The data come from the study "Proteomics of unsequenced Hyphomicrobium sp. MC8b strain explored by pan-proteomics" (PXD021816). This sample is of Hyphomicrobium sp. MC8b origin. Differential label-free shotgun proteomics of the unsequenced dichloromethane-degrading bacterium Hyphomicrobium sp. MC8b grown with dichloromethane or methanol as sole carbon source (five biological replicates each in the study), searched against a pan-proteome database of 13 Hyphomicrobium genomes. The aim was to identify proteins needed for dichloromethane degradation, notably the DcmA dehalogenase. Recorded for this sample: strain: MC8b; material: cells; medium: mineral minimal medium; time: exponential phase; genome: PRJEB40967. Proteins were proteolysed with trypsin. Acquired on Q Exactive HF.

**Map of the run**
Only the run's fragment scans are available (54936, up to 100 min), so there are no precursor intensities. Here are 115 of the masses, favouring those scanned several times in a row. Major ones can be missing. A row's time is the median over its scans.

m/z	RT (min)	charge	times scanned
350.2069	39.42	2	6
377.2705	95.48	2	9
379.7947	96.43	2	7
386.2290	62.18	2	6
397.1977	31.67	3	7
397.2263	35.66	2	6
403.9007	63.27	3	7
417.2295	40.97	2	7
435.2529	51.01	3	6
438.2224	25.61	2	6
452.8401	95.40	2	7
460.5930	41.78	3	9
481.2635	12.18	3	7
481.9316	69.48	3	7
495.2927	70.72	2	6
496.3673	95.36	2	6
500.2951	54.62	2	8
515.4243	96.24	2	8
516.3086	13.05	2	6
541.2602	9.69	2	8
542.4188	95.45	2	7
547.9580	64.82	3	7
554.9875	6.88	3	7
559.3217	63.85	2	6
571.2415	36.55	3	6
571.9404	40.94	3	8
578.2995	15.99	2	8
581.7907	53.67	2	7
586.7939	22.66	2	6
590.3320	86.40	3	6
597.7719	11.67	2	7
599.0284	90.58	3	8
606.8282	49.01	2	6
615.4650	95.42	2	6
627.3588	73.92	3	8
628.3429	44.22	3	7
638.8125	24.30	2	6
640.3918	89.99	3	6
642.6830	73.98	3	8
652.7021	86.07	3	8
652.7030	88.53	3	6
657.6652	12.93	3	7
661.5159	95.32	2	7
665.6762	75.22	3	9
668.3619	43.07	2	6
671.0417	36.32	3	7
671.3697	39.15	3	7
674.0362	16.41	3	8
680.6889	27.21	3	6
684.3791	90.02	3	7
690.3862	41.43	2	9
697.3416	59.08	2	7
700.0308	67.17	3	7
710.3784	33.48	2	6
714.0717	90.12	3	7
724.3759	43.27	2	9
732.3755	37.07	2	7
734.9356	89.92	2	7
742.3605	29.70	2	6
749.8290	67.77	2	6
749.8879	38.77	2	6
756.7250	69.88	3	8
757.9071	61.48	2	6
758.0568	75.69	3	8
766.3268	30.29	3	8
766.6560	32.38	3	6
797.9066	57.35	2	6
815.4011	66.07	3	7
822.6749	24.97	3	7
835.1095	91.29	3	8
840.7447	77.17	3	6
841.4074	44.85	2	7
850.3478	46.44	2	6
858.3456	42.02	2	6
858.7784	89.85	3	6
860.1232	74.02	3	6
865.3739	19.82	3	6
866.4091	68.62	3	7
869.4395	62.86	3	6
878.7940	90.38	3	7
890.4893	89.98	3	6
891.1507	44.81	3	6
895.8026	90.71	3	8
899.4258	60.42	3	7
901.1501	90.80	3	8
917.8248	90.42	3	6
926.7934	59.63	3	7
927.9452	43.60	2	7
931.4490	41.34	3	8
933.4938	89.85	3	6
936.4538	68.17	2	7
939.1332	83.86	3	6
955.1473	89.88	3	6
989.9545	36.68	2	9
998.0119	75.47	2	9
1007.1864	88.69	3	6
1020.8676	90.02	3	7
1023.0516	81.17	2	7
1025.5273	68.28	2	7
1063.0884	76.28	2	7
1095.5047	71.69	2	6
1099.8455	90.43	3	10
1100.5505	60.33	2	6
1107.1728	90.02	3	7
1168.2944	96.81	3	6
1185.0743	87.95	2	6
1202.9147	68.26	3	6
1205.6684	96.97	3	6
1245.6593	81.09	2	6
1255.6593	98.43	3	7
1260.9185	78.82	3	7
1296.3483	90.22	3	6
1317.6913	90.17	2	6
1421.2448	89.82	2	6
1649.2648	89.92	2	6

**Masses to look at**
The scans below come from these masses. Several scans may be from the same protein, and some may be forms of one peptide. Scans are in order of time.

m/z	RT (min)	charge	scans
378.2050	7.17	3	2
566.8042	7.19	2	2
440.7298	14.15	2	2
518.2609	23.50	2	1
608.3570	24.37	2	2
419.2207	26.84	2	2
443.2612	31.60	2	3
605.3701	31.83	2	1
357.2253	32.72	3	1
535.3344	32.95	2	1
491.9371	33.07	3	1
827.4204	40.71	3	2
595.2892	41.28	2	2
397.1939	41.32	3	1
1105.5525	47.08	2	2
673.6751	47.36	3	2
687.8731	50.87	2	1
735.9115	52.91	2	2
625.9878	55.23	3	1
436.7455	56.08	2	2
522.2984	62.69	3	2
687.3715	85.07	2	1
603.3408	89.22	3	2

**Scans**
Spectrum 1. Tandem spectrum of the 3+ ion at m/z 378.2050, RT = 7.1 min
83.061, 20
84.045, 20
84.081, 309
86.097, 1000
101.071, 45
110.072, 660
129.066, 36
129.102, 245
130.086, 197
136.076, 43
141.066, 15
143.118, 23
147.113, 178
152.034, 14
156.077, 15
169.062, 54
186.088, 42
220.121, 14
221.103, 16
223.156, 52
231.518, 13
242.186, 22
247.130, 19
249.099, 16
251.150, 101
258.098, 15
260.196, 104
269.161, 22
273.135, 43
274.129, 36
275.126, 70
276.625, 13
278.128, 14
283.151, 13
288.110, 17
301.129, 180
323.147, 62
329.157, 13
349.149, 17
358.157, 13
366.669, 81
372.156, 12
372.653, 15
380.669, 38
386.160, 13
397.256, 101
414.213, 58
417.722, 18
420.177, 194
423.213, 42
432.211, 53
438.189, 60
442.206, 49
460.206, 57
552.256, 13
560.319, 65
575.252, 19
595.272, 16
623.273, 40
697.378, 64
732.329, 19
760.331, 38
Peak identities:
147.113: y(1)
260.196: y(2)
397.256: y(3)
560.319: y(4)
697.378: y(5)
417.722: y(6)++
129.102: y(1)-H2O
130.086: y(1)-NH3
242.186: y(2)-H2O
143.118: a(2)
186.088: GQ internal
223.156: HL-CO internal
247.130: HH-CO internal
251.150: HL internal
273.135: HY-CO internal
275.126: HH internal
301.129: HY internal
323.147: GQH internal
414.213: YHL internal
438.189: HHY internal
460.206: GQHH internal
575.252: HHYH internal
84.045: immonium Q-NH3
84.081: immonium K-NH3
86.097: immonium L/I
101.071: immonium Q
110.072: immonium H
136.076: immonium Y
Interpretation: LGQHHYHLK
Confidence in the match: confident, 99%

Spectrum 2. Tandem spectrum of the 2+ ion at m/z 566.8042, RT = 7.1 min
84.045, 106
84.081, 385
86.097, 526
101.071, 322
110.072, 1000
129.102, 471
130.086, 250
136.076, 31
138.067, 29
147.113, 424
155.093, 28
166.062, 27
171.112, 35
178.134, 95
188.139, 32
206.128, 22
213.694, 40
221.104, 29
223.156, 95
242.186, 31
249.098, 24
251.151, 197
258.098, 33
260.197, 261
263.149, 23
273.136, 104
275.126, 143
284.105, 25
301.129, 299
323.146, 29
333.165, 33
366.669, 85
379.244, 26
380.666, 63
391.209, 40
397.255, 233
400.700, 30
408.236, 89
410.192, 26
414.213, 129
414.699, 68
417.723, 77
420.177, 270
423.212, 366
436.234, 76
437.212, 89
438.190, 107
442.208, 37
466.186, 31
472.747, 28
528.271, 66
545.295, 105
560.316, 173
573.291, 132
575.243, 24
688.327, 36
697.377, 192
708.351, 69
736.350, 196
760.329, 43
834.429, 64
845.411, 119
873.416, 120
Same neutral mass as scan 1, in a different charge state and at about the same time. The peaks in common include scan 1's y(1), y(2), y(3), y(4), y(5) and y(6)++.
Peak identities:
147.113: y(1)
260.197: y(2)
397.255: y(3)
560.316: y(4)
697.377: y(5)
834.429: y(6)
417.723: y(6)++
171.112: b(2)
436.234: b(4)
573.291: b(5)
736.350: b(6)
873.416: b(7)
437.212: b(7)++
129.102: y(1)-H2O
130.086: y(1)-NH3
242.186: y(2)-H2O
379.244: y(3)-H2O
408.236: a(4)
545.295: a(5)
845.411: a(7)
223.156: HL-CO internal
251.151: HL internal
273.136: HY-CO internal
275.126: HH internal
301.129: HY internal
323.146: GQH internal
414.213: YHL internal
438.190: HHY internal
575.243: HHYH internal
84.045: immonium Q-NH3
84.081: immonium K-NH3
86.097: immonium L/I
101.071: immonium Q
110.072: immonium H
136.076: immonium Y
Interpretation: LGQHHYHLK
Confidence in the match: confident, 99%

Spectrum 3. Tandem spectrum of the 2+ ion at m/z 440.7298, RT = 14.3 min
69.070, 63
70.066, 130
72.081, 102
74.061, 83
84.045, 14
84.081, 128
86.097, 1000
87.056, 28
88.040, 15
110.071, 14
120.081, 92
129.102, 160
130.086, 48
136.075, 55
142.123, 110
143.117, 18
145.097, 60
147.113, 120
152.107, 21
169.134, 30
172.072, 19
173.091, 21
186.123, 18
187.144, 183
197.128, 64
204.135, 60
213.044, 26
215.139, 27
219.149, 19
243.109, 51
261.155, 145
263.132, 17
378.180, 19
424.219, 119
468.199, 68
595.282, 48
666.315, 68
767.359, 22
Peak identities:
147.113: y(1)
204.135: y(2)
261.155: y(3)
424.219: y(4)
595.282: y(6)
666.315: y(7)
767.359: y(8)
215.139: b(2)
129.102: y(1)-H2O
130.086: y(1)-NH3
186.123: y(2)-H2O
197.128: b(2)-H2O
187.144: a(2)
145.097: TA-CO internal
172.072: GN internal
173.091: TA internal
243.109: AGN internal
74.061: immonium T
84.081: immonium K-NH3
86.097: immonium L/I
87.056: immonium N
136.075: immonium Y
Interpretation: ITAGNYGGK
Confidence in the match: confident, 99%

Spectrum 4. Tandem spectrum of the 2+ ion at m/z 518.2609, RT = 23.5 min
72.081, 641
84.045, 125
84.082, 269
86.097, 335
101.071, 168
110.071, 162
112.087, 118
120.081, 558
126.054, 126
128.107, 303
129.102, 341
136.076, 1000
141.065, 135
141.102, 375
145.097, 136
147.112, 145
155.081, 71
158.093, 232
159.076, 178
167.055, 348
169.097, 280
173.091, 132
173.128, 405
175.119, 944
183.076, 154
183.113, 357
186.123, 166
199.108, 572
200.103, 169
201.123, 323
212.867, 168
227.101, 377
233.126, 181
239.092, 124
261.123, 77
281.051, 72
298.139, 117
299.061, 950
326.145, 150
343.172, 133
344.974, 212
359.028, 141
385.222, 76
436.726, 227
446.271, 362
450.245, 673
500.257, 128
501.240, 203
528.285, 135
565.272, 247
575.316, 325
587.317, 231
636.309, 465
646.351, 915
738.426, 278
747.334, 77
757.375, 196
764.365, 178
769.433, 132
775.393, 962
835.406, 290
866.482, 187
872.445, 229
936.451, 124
Peak identities:
175.119: y(1)
446.271: y(4)
575.316: y(5)
646.351: y(6)
775.393: y(7)
872.445: y(8)
436.726: y(8)++
261.123: b(2)
158.093: y(1)-NH3
757.375: y(7)-H2O
233.126: a(2)
298.139: PEA internal
72.081: immonium V
84.045: immonium E-H2O
112.087: immonium R-NH3
136.076: immonium Y
Interpretation: YPEAEATVR
Confidence in the match: confident, 99%

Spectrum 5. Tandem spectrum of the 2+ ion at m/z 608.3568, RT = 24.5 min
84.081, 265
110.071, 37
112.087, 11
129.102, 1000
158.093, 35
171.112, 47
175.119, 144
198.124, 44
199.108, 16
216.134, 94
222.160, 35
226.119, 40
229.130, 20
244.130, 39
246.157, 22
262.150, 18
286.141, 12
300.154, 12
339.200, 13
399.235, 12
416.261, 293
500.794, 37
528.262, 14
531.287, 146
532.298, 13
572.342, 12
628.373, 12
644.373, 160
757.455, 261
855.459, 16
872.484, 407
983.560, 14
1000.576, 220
Peak identities:
175.119: y(1)
246.157: y(2)
416.261: y(4)
531.287: y(5)
644.373: y(6)
757.455: y(7)
872.484: y(8)
1000.576: y(9)
500.794: y(9)++
216.134: b(2)
572.342: b(5)
158.093: y(1)-NH3
229.130: y(2)-NH3
399.235: y(4)-NH3
855.459: y(8)-NH3
983.560: y(9)-NH3
198.124: b(2)-H2O
199.108: b(2)-NH3
171.112: AV internal
244.130: KD internal
286.141: DAV internal
300.154: IDA internal
84.081: immonium K-NH3
112.087: immonium R-NH3
Interpretation: SKKDLIDAVAR
Confidence in the match: confident, 99%

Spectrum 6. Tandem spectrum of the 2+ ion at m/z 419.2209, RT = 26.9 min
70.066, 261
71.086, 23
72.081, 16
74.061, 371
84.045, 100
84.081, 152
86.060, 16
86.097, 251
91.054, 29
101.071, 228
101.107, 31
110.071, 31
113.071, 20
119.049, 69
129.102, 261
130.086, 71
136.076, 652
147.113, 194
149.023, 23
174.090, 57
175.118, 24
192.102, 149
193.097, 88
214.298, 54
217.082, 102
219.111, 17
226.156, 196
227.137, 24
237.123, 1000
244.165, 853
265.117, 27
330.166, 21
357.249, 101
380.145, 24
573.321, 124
Peak identities:
147.113: y(1)
244.165: y(2)
357.249: y(3)
573.321: y(5)
265.117: b(2)
129.102: y(1)-H2O
130.086: y(1)-NH3
226.156: y(2)-H2O
227.137: y(2)-NH3
74.061: a(1)
237.123: a(2)
217.082: TD internal
330.166: TDL internal
380.145: YTD internal
70.066: immonium P
84.081: immonium K-NH3
86.097: immonium L/I
101.107: immonium K
136.076: immonium Y
Interpretation: TYTDLPK
Confidence in the match: fairly confident, 90%

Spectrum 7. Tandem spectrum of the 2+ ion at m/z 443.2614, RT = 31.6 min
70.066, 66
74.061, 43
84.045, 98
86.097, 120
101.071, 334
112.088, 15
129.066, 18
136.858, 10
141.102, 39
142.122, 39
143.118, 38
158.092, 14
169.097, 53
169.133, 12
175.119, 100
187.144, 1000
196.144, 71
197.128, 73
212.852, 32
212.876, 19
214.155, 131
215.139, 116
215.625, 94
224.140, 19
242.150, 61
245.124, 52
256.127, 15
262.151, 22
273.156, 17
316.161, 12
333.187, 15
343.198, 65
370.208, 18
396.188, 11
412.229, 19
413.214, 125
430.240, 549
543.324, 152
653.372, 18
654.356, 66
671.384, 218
Peak identities:
175.119: y(1)
262.151: y(2)
333.187: y(3)
430.240: y(4)
215.625: y(4)++
543.324: y(5)
671.384: y(6)
215.139: b(2)
343.198: b(3)
158.092: y(1)-NH3
245.124: y(2)-NH3
316.161: y(3)-NH3
412.229: y(4)-H2O
413.214: y(4)-NH3
653.372: y(6)-H2O
654.356: y(6)-NH3
197.128: b(2)-H2O
74.061: a(1)
187.144: a(2)
141.102: PA-CO internal
169.097: PA internal
214.155: IQ-CO internal
242.150: IQ internal
256.127: PAS internal
70.066: immonium P
84.045: immonium Q-NH3
86.097: immonium L/I
101.071: immonium Q
112.088: immonium R-NH3
Interpretation: TIQIPASR
Confidence in the match: confident, 99%

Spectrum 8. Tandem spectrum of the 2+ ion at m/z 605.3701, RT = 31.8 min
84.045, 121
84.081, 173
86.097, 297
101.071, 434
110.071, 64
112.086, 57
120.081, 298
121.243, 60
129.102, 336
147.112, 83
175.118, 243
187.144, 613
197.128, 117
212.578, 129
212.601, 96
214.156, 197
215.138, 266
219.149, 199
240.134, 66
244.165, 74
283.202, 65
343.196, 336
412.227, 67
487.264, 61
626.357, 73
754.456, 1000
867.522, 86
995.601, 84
Against scan 7, this peptide measures about 324.22 Da heavier. Shared peaks include that scan's b(2) and b(3). Shifted by that mass: scan 7's y(4) to 754.456 (y(7) here), y(6) to 995.601 (y(9) here).
Peak identities:
147.112: y(1)
244.165: y(2)
754.456: y(7)
995.601: y(9)
215.138: b(2)
343.196: b(3)
129.102: y(1)-H2O
197.128: b(2)-H2O
187.144: a(2)
412.227: PASR internal
84.045: immonium Q-NH3
84.081: immonium K-NH3
86.097: immonium L/I
101.071: immonium Q
112.086: immonium R-NH3
Interpretation: TIQIPASRVPK
Confidence in the match: confident, 99%

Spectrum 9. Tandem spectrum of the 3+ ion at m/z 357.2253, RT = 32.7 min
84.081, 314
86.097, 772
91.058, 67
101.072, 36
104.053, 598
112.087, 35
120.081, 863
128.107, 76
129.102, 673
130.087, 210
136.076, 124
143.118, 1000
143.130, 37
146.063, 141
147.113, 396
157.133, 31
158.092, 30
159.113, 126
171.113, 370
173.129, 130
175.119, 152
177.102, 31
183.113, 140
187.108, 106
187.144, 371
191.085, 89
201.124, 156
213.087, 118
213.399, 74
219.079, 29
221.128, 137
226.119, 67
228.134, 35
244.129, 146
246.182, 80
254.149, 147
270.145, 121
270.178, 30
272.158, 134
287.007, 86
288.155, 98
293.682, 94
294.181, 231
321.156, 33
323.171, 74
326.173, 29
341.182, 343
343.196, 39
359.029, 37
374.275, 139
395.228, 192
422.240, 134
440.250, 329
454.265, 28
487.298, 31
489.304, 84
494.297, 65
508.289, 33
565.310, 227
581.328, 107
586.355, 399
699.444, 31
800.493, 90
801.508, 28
Peak identities:
147.113: y(1)
246.182: y(2)
374.275: y(3)
489.304: y(4)
586.355: y(5)
293.682: y(5)++
699.444: y(6)
800.493: y(7)
171.113: b(2)
270.178: b(3)
129.102: y(1)-H2O
130.087: y(1)-NH3
143.118: a(2)
254.149: AVT-H2O internal
272.158: AVT internal
326.173: LPD internal
341.182: PDK internal
343.196: DKV internal
440.250: PDKV internal
454.265: LPDK internal
84.081: immonium K-NH3
86.097: immonium L/I
Interpretation: VAVTLPDKVK
Confidence in the match: confident, 99%

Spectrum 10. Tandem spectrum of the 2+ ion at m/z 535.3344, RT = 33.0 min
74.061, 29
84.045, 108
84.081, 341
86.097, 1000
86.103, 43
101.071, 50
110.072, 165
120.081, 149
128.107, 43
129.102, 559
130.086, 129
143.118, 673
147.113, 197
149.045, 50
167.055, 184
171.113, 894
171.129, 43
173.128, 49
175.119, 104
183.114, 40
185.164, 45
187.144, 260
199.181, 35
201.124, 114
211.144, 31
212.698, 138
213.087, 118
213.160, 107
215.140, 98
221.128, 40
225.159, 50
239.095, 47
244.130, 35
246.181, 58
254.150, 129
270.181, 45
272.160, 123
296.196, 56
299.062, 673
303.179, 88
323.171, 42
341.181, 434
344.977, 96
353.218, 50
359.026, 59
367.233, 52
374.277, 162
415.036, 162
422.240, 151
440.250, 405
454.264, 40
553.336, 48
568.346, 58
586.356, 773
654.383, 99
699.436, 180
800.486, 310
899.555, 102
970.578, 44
Same neutral mass as scan 9, at another charge and at about the same time. Shared peaks include scan 9's b(2), b(3), y(1), y(2), y(3), y(5), y(6) and y(7).
Peak identities:
147.113: y(1)
246.181: y(2)
374.277: y(3)
586.356: y(5)
699.436: y(6)
800.486: y(7)
899.555: y(8)
171.113: b(2)
270.181: b(3)
129.102: y(1)-H2O
130.086: y(1)-NH3
568.346: y(5)-H2O
353.218: b(4)-H2O
143.118: a(2)
173.128: VT-CO internal
183.114: VT-H2O internal
187.144: TL-CO internal
201.124: VT internal
211.144: LP internal
213.087: PD internal
215.140: TL internal
244.130: DK internal
254.150: AVT-H2O internal
272.160: AVT internal
341.181: PDK internal
440.250: PDKV internal
454.264: LPDK internal
74.061: immonium T
84.081: immonium K-NH3
86.097: immonium L/I
Interpretation: VAVTLPDKVK
Confidence in the match: confident, 99%

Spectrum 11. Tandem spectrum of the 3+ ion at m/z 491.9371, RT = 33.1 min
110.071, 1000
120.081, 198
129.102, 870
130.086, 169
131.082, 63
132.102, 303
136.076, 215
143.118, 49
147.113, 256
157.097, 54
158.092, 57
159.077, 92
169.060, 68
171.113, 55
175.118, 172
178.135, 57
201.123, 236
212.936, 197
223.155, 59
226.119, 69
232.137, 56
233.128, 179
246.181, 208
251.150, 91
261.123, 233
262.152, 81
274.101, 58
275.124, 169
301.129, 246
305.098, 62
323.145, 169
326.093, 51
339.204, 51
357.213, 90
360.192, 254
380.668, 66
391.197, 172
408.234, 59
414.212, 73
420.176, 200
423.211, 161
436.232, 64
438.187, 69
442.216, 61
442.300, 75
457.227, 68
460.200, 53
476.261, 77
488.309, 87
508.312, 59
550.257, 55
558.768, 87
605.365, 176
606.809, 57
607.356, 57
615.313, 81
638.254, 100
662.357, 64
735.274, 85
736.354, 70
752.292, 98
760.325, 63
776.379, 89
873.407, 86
Against scan 2, the neutral mass is about 341.20 Da heavier. The peaks in common include that scan's b(2), b(4), b(6) and b(7). Moved by the same mass: that scan's y(1) to 488.309 (y(4) here).
Peak identities:
132.102: y(1)
488.309: y(4)
171.113: b(2)
436.232: b(4)
736.354: b(6)
873.407: b(7)
615.313: b(10)++
143.118: a(2)
408.234: a(4)
323.145: GQH internal
357.213: LKD internal
414.212: YHL internal
438.187: HHY internal
110.071: immonium H
136.076: immonium Y
Interpretation: LGQHHYHLKDLI
Confidence in the match: fairly confident, 90%

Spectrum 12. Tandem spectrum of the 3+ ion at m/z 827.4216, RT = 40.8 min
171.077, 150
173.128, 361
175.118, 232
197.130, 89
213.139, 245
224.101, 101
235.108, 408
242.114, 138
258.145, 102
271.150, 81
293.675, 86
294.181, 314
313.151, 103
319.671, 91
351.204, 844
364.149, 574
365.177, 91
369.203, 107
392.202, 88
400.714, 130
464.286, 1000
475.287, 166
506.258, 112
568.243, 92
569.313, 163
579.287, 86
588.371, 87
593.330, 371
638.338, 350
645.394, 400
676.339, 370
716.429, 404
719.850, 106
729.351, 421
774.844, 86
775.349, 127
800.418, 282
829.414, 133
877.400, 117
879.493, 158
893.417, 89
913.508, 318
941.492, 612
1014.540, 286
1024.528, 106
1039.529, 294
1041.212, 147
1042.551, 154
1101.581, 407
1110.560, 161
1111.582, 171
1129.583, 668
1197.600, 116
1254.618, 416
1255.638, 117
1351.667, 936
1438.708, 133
Peak identities:
475.287: y(4)
588.371: y(5)
645.394: y(6)
716.429: y(7)
879.493: y(8)
1039.529: y(9)
1110.560: y(10)
1197.600: y(11)
1254.618: y(12)
1351.667: y(13)
676.339: y(13)++
1438.708: y(14)
719.850: y(14)++
271.150: b(2)
569.313: b(5)
729.351: b(6)
365.177: b(6)++
941.492: b(8)
1042.551: b(9)
1129.583: b(10)
258.145: y(2)-H2O
1024.528: b(9)-H2O
1111.582: b(10)-H2O
913.508: a(8)
1101.581: a(10)
235.108: YA internal
242.114: SPG internal
313.151: PGSA internal
Interpretation: NRIGQC(cam)VLTSPGSAC(cam)YAGLKAD(me)K
Confidence in the match: leaning, 75%
Other possibilities: NRIGQC(cam)VLTSPGSAC(cam)YAGLK(me)ADK (doubtful, 10%)
The peaks do not settle the modification site.

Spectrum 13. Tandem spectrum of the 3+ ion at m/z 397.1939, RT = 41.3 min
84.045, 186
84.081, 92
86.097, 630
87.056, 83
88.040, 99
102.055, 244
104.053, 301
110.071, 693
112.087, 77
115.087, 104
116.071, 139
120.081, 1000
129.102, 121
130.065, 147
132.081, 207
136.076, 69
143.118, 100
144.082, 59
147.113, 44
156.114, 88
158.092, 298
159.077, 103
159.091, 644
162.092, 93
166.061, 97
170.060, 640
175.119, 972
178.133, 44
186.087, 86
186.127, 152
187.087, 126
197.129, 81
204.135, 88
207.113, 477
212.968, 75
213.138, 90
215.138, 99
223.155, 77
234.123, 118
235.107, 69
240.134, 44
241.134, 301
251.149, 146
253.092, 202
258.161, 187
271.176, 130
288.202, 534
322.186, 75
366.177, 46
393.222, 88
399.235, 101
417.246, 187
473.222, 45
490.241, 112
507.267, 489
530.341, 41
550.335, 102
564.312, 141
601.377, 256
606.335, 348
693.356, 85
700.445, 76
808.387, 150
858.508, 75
Peak identities:
175.119: y(1)
288.202: y(2)
417.246: y(3)
564.312: y(4)
693.356: y(5)
808.387: y(6)
473.222: y(7)++
158.092: y(1)-NH3
271.176: y(2)-NH3
399.235: y(3)-H2O
223.155: LH-CO internal
251.149: LH internal
253.092: HD internal
366.177: LHD internal
84.045: immonium E-H2O
86.097: immonium L/I
88.040: immonium D
102.055: immonium E
104.053: immonium M
110.071: immonium H
112.087: immonium R-NH3
120.081: immonium F
Interpretation: MLHDEFEIR
Confidence in the match: confident, 99%

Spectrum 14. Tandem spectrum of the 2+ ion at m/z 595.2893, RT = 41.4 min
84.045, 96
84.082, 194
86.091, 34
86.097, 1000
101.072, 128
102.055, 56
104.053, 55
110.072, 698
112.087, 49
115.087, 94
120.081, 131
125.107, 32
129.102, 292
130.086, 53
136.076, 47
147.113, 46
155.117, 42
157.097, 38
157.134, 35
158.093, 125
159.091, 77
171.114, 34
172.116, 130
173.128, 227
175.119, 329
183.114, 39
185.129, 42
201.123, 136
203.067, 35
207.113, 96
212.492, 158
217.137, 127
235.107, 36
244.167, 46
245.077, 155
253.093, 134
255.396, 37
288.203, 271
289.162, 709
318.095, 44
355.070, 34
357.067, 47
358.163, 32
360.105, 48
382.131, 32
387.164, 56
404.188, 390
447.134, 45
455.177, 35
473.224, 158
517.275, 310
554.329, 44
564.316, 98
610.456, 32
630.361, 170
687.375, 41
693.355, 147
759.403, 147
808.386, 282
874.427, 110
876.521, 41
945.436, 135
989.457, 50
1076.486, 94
The same neutral mass as scan 13, in a different charge state and at about the same time. The peaks in common include scan 13's y(1), y(2), y(4), y(5), y(6) and y(7)++.
Peak identities:
175.119: y(1)
288.203: y(2)
564.316: y(4)
693.355: y(5)
808.386: y(6)
945.436: y(7)
473.224: y(7)++
387.164: b(6)++
158.093: y(1)-NH3
217.137: a(2)
245.077: DE internal
253.093: HD internal
84.045: immonium E-H2O
86.097: immonium L/I
102.055: immonium E
104.053: immonium M
110.072: immonium H
112.087: immonium R-NH3
120.081: immonium F
Interpretation: MLHDEFEIR
Confidence in the match: confident, 99%

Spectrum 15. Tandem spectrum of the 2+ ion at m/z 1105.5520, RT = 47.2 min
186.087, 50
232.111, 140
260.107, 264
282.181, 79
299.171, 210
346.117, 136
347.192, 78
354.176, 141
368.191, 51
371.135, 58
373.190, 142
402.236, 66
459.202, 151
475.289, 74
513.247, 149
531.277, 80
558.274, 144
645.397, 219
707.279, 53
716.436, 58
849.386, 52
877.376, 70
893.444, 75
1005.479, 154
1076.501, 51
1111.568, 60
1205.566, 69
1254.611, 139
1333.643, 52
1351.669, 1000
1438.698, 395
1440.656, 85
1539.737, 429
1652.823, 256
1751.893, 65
Peak identities: no ion series assigned
Interpretation: no peptide assigned

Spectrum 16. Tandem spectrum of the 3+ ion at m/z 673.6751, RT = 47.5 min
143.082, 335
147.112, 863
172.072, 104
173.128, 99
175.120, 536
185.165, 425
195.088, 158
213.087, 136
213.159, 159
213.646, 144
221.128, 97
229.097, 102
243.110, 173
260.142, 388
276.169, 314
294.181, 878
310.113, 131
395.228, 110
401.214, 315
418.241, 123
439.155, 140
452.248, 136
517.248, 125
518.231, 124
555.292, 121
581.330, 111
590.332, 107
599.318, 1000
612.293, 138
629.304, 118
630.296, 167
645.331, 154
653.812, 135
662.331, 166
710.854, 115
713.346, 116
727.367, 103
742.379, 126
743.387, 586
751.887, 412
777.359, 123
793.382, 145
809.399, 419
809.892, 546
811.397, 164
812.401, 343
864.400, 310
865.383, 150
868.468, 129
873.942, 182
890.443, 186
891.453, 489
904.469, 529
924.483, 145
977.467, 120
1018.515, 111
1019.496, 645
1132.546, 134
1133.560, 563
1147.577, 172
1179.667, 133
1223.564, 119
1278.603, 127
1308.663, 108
Peak identities:
147.112: y(1)
294.181: y(2)
395.228: y(3)
452.248: y(4)
599.318: y(5)
811.397: y(7)
924.483: y(8)
590.332: y(10)++
751.887: y(13)++
809.399: y(14)++
143.082: b(2)
517.248: b(5)
710.854: b(13)++
276.169: y(2)-H2O
793.382: y(7)-H2O
581.330: y(10)-H2O++
743.387: y(13)-NH3++
310.113: DGH internal
439.155: DGHE internal
Interpretation: AAMKDGHEVRIPDFGTFK
Confidence in the match: confident, 99%

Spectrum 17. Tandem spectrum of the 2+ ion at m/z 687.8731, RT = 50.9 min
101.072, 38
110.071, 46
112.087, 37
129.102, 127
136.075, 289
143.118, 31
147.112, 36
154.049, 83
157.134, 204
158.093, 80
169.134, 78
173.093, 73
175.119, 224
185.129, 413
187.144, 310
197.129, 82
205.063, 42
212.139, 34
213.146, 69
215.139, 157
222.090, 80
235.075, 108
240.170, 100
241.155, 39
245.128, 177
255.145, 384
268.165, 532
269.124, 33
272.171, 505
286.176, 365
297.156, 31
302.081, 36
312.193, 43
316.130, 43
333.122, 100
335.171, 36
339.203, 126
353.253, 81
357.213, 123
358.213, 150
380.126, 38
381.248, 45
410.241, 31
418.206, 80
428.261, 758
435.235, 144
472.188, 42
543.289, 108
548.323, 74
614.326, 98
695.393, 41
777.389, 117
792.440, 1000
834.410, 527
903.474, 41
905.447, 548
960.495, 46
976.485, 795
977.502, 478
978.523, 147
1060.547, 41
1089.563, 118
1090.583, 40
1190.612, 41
Peak identities:
175.119: y(1)
272.171: y(2)
428.261: y(4)
543.289: y(5)
614.326: y(6)
777.389: y(7)
834.410: y(8)
905.447: y(9)
976.485: y(10)
1089.563: y(11)
1190.612: y(12)
185.129: b(2)
286.176: b(3)
158.093: y(1)-NH3
255.145: y(2)-NH3
268.165: b(3)-H2O
381.248: b(4)-H2O
157.134: a(2)
169.134: VP-CO internal
173.093: AT internal
187.144: TI-CO internal
197.129: VP internal
215.139: TI internal
357.213: ATIA internal
112.087: immonium R-NH3
136.075: immonium Y
Interpretation: IATIAAGYADGVPR
Confidence in the match: confident, 99%

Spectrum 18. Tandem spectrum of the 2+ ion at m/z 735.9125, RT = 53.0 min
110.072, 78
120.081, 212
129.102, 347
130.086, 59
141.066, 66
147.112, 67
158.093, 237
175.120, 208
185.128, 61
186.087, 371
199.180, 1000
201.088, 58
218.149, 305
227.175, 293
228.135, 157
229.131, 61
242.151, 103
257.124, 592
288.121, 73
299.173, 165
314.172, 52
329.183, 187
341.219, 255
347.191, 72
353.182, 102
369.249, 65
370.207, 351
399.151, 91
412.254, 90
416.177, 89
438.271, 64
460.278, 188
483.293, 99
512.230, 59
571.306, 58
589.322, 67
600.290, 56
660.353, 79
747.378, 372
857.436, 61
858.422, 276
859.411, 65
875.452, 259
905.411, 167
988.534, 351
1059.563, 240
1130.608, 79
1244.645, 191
Peak identities:
147.112: y(1)
218.149: y(2)
347.191: y(3)
460.278: y(4)
589.322: y(5)
660.353: y(6)
747.378: y(7)
875.452: y(8)
988.534: y(9)
1059.563: y(10)
1130.608: y(11)
1244.645: y(12)
227.175: b(2)
341.219: b(3)
412.254: b(4)
483.293: b(5)
129.102: y(1)-H2O
130.086: y(1)-NH3
329.183: y(3)-H2O
571.306: y(5)-H2O
857.436: y(8)-H2O
858.422: y(8)-NH3
199.180: a(2)
158.093: NA-CO internal
185.128: AI internal
186.087: NA internal
201.088: AE internal
228.135: IN internal
242.151: IQ internal
257.124: NAA internal
299.173: INA internal
314.172: AEI internal
370.207: INAA internal
416.177: QSAE internal
Interpretation: LINAAIQSAEIEAK
Confidence in the match: confident, 99%

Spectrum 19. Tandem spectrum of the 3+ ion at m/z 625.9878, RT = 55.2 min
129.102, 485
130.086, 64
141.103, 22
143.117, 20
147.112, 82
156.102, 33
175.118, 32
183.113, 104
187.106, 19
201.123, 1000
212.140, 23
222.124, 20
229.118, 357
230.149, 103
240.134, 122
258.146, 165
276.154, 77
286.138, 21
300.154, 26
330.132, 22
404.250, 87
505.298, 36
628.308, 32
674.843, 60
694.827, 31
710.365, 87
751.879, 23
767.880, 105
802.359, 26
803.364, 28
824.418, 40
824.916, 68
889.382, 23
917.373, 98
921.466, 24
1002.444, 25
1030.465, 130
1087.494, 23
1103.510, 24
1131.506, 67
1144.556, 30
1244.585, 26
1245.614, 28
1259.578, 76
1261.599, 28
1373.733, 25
Peak identities:
147.112: y(1)
276.154: y(2)
404.250: y(3)
505.298: y(4)
674.843: y(11)++
710.365: y(12)++
767.880: y(13)++
824.418: y(14)++
229.118: b(2)
129.102: y(1)-H2O
130.086: y(1)-NH3
258.146: y(2)-H2O
201.123: a(2)
212.140: TK-H2O internal
230.149: TK internal
286.138: DAV internal
300.154: IDA internal
824.916: y(14)++ isotope
Interpretation: DLIDAVARDC(cam)ELTKEK
Confidence in the match: confident, 99%

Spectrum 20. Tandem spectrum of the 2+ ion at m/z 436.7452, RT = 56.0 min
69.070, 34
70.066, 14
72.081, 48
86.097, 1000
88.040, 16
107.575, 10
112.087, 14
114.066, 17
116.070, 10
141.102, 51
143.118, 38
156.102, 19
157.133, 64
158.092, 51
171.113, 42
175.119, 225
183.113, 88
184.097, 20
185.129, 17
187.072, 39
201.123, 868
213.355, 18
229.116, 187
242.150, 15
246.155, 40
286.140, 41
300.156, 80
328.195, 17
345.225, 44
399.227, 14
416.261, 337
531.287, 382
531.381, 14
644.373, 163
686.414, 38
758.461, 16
Relative to scan 5, the neutral mass is about 343.22 Da lighter. Recurring here: that scan's y(1), y(2), y(4), y(5) and y(6). Moved by the same mass: scan 5's b(5) to 229.116 (b(2) here).
Peak identities:
175.119: y(1)
246.155: y(2)
345.225: y(3)
416.261: y(4)
531.287: y(5)
644.373: y(6)
229.116: b(2)
158.092: y(1)-NH3
328.195: y(3)-NH3
88.040: a(1)
201.123: a(2)
143.118: AV-CO internal
171.113: AV internal
187.072: DA internal
242.150: AVA internal
286.140: DAV internal
300.156: IDA internal
72.081: immonium V
86.097: immonium L/I
112.087: immonium R-NH3
Interpretation: DLIDAVAR
Confidence in the match: confident, 99%

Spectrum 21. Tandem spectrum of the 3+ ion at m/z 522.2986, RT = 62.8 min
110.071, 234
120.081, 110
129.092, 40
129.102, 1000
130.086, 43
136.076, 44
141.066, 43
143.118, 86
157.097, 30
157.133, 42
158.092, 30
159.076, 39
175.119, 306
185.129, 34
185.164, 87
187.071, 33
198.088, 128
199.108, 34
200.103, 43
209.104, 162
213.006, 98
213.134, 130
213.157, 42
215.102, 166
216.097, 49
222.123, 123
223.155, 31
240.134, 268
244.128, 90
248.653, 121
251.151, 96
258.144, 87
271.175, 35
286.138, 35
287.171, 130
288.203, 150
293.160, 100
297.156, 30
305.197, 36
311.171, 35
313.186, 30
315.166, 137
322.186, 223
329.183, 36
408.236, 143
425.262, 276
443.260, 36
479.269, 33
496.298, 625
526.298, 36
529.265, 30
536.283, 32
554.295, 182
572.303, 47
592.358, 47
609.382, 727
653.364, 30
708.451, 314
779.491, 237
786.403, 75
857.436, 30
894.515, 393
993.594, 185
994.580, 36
Peak identities:
175.119: y(1)
288.203: y(2)
425.262: y(3)
213.134: y(3)++
496.298: y(4)
248.653: y(4)++
609.382: y(5)
305.197: y(5)++
708.451: y(6)
779.491: y(7)
894.515: y(8)
993.594: y(9)
258.144: b(2)
329.183: b(3)
572.303: b(6)
786.403: b(8)
857.436: b(9)
158.092: y(1)-NH3
271.175: y(2)-NH3
408.236: y(3)-NH3
479.269: y(4)-NH3
592.358: y(5)-NH3
240.134: b(2)-H2O
311.171: b(3)-H2O
554.295: b(6)-H2O
653.364: b(7)-H2O
526.298: b(11)-H2O++
129.102: GV-CO internal
141.066: AS-H2O internal
157.097: GV internal
157.133: LA-CO internal
159.076: AS internal
185.129: LA internal
187.071: DA internal
198.088: ASG-H2O internal
209.104: AH internal
215.102: VD internal
216.097: ASG internal
223.155: HI-CO internal
244.128: SGV internal
251.151: HI internal
286.138: VDA internal
287.171: KAS internal
315.166: ASGV internal
322.186: LAH internal
110.071: immonium H
Interpretation: EKASGVVDAVLAHIR
Confidence in the match: confident, 99%

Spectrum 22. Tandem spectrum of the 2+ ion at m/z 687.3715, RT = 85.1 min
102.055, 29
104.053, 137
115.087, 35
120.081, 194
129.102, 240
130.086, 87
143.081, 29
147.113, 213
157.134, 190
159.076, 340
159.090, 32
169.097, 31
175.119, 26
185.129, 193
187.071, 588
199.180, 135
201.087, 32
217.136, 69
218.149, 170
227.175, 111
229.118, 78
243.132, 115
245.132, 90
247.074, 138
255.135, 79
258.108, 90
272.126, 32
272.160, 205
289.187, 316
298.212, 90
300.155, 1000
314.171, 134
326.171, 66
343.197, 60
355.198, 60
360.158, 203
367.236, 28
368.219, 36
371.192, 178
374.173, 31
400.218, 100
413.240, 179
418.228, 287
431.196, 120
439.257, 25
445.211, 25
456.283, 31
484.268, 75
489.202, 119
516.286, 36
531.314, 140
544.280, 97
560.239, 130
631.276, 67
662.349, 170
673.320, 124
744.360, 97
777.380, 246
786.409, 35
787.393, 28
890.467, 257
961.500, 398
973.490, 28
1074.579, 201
Peak identities:
147.113: y(1)
218.149: y(2)
289.187: y(3)
418.228: y(4)
531.314: y(5)
662.349: y(6)
777.380: y(7)
890.467: y(8)
961.500: y(9)
1074.579: y(10)
187.071: b(2)
300.155: b(3)
413.240: b(4)
129.102: y(1)-H2O
130.086: y(1)-NH3
400.218: y(4)-H2O
159.076: a(2)
272.160: a(3)
115.087: AA-CO internal
143.081: AA internal
157.134: AI-CO internal
185.129: AI internal
199.180: IL-CO internal
201.087: EA internal
217.136: MI-CO internal
227.175: IL internal
229.118: LD internal
243.132: IE internal
245.132: MI internal
247.074: DM internal
272.126: EAA internal
298.212: AIL internal
314.171: IEA internal
360.158: LDM internal
374.173: MIE internal
431.196: ALDM internal
445.211: MIEA internal
489.202: DMIE internal
102.055: immonium E
104.053: immonium M
Interpretation: DAILALDMIEAAK
Confidence in the match: confident, 99%

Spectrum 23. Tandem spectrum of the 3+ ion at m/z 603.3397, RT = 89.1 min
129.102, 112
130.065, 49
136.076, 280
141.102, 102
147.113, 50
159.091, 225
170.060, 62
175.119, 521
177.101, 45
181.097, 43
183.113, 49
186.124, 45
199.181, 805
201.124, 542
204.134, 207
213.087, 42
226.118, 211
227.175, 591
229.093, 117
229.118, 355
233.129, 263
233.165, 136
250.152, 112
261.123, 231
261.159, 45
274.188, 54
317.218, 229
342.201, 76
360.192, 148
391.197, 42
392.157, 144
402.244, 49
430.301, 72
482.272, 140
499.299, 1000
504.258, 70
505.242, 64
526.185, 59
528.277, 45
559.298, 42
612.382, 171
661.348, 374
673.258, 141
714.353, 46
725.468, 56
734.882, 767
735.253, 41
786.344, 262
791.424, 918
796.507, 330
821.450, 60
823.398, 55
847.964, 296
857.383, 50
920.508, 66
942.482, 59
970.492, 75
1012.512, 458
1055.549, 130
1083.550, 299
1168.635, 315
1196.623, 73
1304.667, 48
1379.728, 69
Peak identities:
175.119: y(1)
612.382: y(5)
725.468: y(6)
796.507: y(7)
559.298: y(10)++
661.348: y(12)++
734.882: y(13)++
791.424: y(14)++
847.964: y(15)++
227.175: b(2)
1012.512: b(9)
1083.550: b(10)
1196.623: b(11)
1304.667: y(12)-NH3
199.181: a(2)
1055.549: a(10)
1168.635: a(11)
226.118: PQ internal
233.165: IF-CO internal
261.159: IF internal
Interpretation: ILIFGFSPDALVPQIR, carrying a sodium ion in place of a proton (+21.982 Da) at an undetermined site
Confidence in the match: fairly confident, 90%

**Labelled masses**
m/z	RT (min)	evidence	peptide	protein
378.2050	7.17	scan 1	LGQHHYHLK	ffsA
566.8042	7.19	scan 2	LGQHHYHLK	ffsA
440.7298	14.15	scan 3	ITAGNYGGK	ffsA
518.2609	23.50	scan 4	YPEAEATVR	-
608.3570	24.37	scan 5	SKKDLIDAVAR	Bacterial nucleoid protein Hbs (A0A1I7NGC2)
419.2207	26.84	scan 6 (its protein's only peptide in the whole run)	TYTDLPK	ppa (rests on one peptide)
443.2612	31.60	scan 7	TIQIPASR	Bacterial nucleoid protein Hbs (A0A1I7NGC2)
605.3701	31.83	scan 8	TIQIPASRVPK	Bacterial nucleoid protein Hbs (A0A1I7NGC2)
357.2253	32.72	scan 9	VAVTLPDKVK	-
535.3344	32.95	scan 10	VAVTLPDKVK	-
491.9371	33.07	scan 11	LGQHHYHLKDLI	ffsA
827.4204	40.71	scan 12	NRIGQC(cam)VLTSPGSAC(cam)YAGLKAD(me)K (site uncertain)	ffsA
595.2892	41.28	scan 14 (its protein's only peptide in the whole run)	MLHDEFEIR	Cation diffusion facilitator family transporter (N0B9N5) (rests on one peptide)
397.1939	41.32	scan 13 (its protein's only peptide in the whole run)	MLHDEFEIR	Cation diffusion facilitator family transporter (N0B9N5) (rests on one peptide)
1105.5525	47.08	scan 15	unassigned	-
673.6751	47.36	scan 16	AAMKDGHEVRIPDFGTFK	Bacterial nucleoid protein Hbs (A0A1I7NGC2)
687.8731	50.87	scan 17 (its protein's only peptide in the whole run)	IATIAAGYADGVPR	alr (rests on one peptide)
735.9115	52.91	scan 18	LINAAIQSAEIEAK	-
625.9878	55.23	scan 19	DLIDAVARDC(cam)ELTKEK	Bacterial nucleoid protein Hbs (A0A1I7NGC2)
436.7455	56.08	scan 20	DLIDAVAR	Bacterial nucleoid protein Hbs (A0A1I7NGC2)
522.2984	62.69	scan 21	EKASGVVDAVLAHIR	a variant or close relative of Bacterial nucleoid protein Hbs (A0A1I7NGC2)
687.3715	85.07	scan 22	DAILALDMIEAAK	-
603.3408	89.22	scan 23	ILIFGFSPDALVPQIR, carrying a sodium ion in place of a proton (+21.982 Da) at an undetermined site	ffsA

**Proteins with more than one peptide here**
- Scans 1, 2, 3, 11, 12 and 23: 5 peptides of Formylmethanofuran--tetrahydromethanopterin formyltransferase (ffsA, A0A1I7NVB8, Hyphomicrobium facile). These scans cover residues 76-114 and 281-301 of its 301 residues.
- Scans 5, 7, 8, 16, 19, 20 and 21: 7 peptides of Bacterial nucleoid protein Hbs (SAMN04488557_2084, A0A1I7NGC2, Hyphomicrobium facile) or of its close relatives.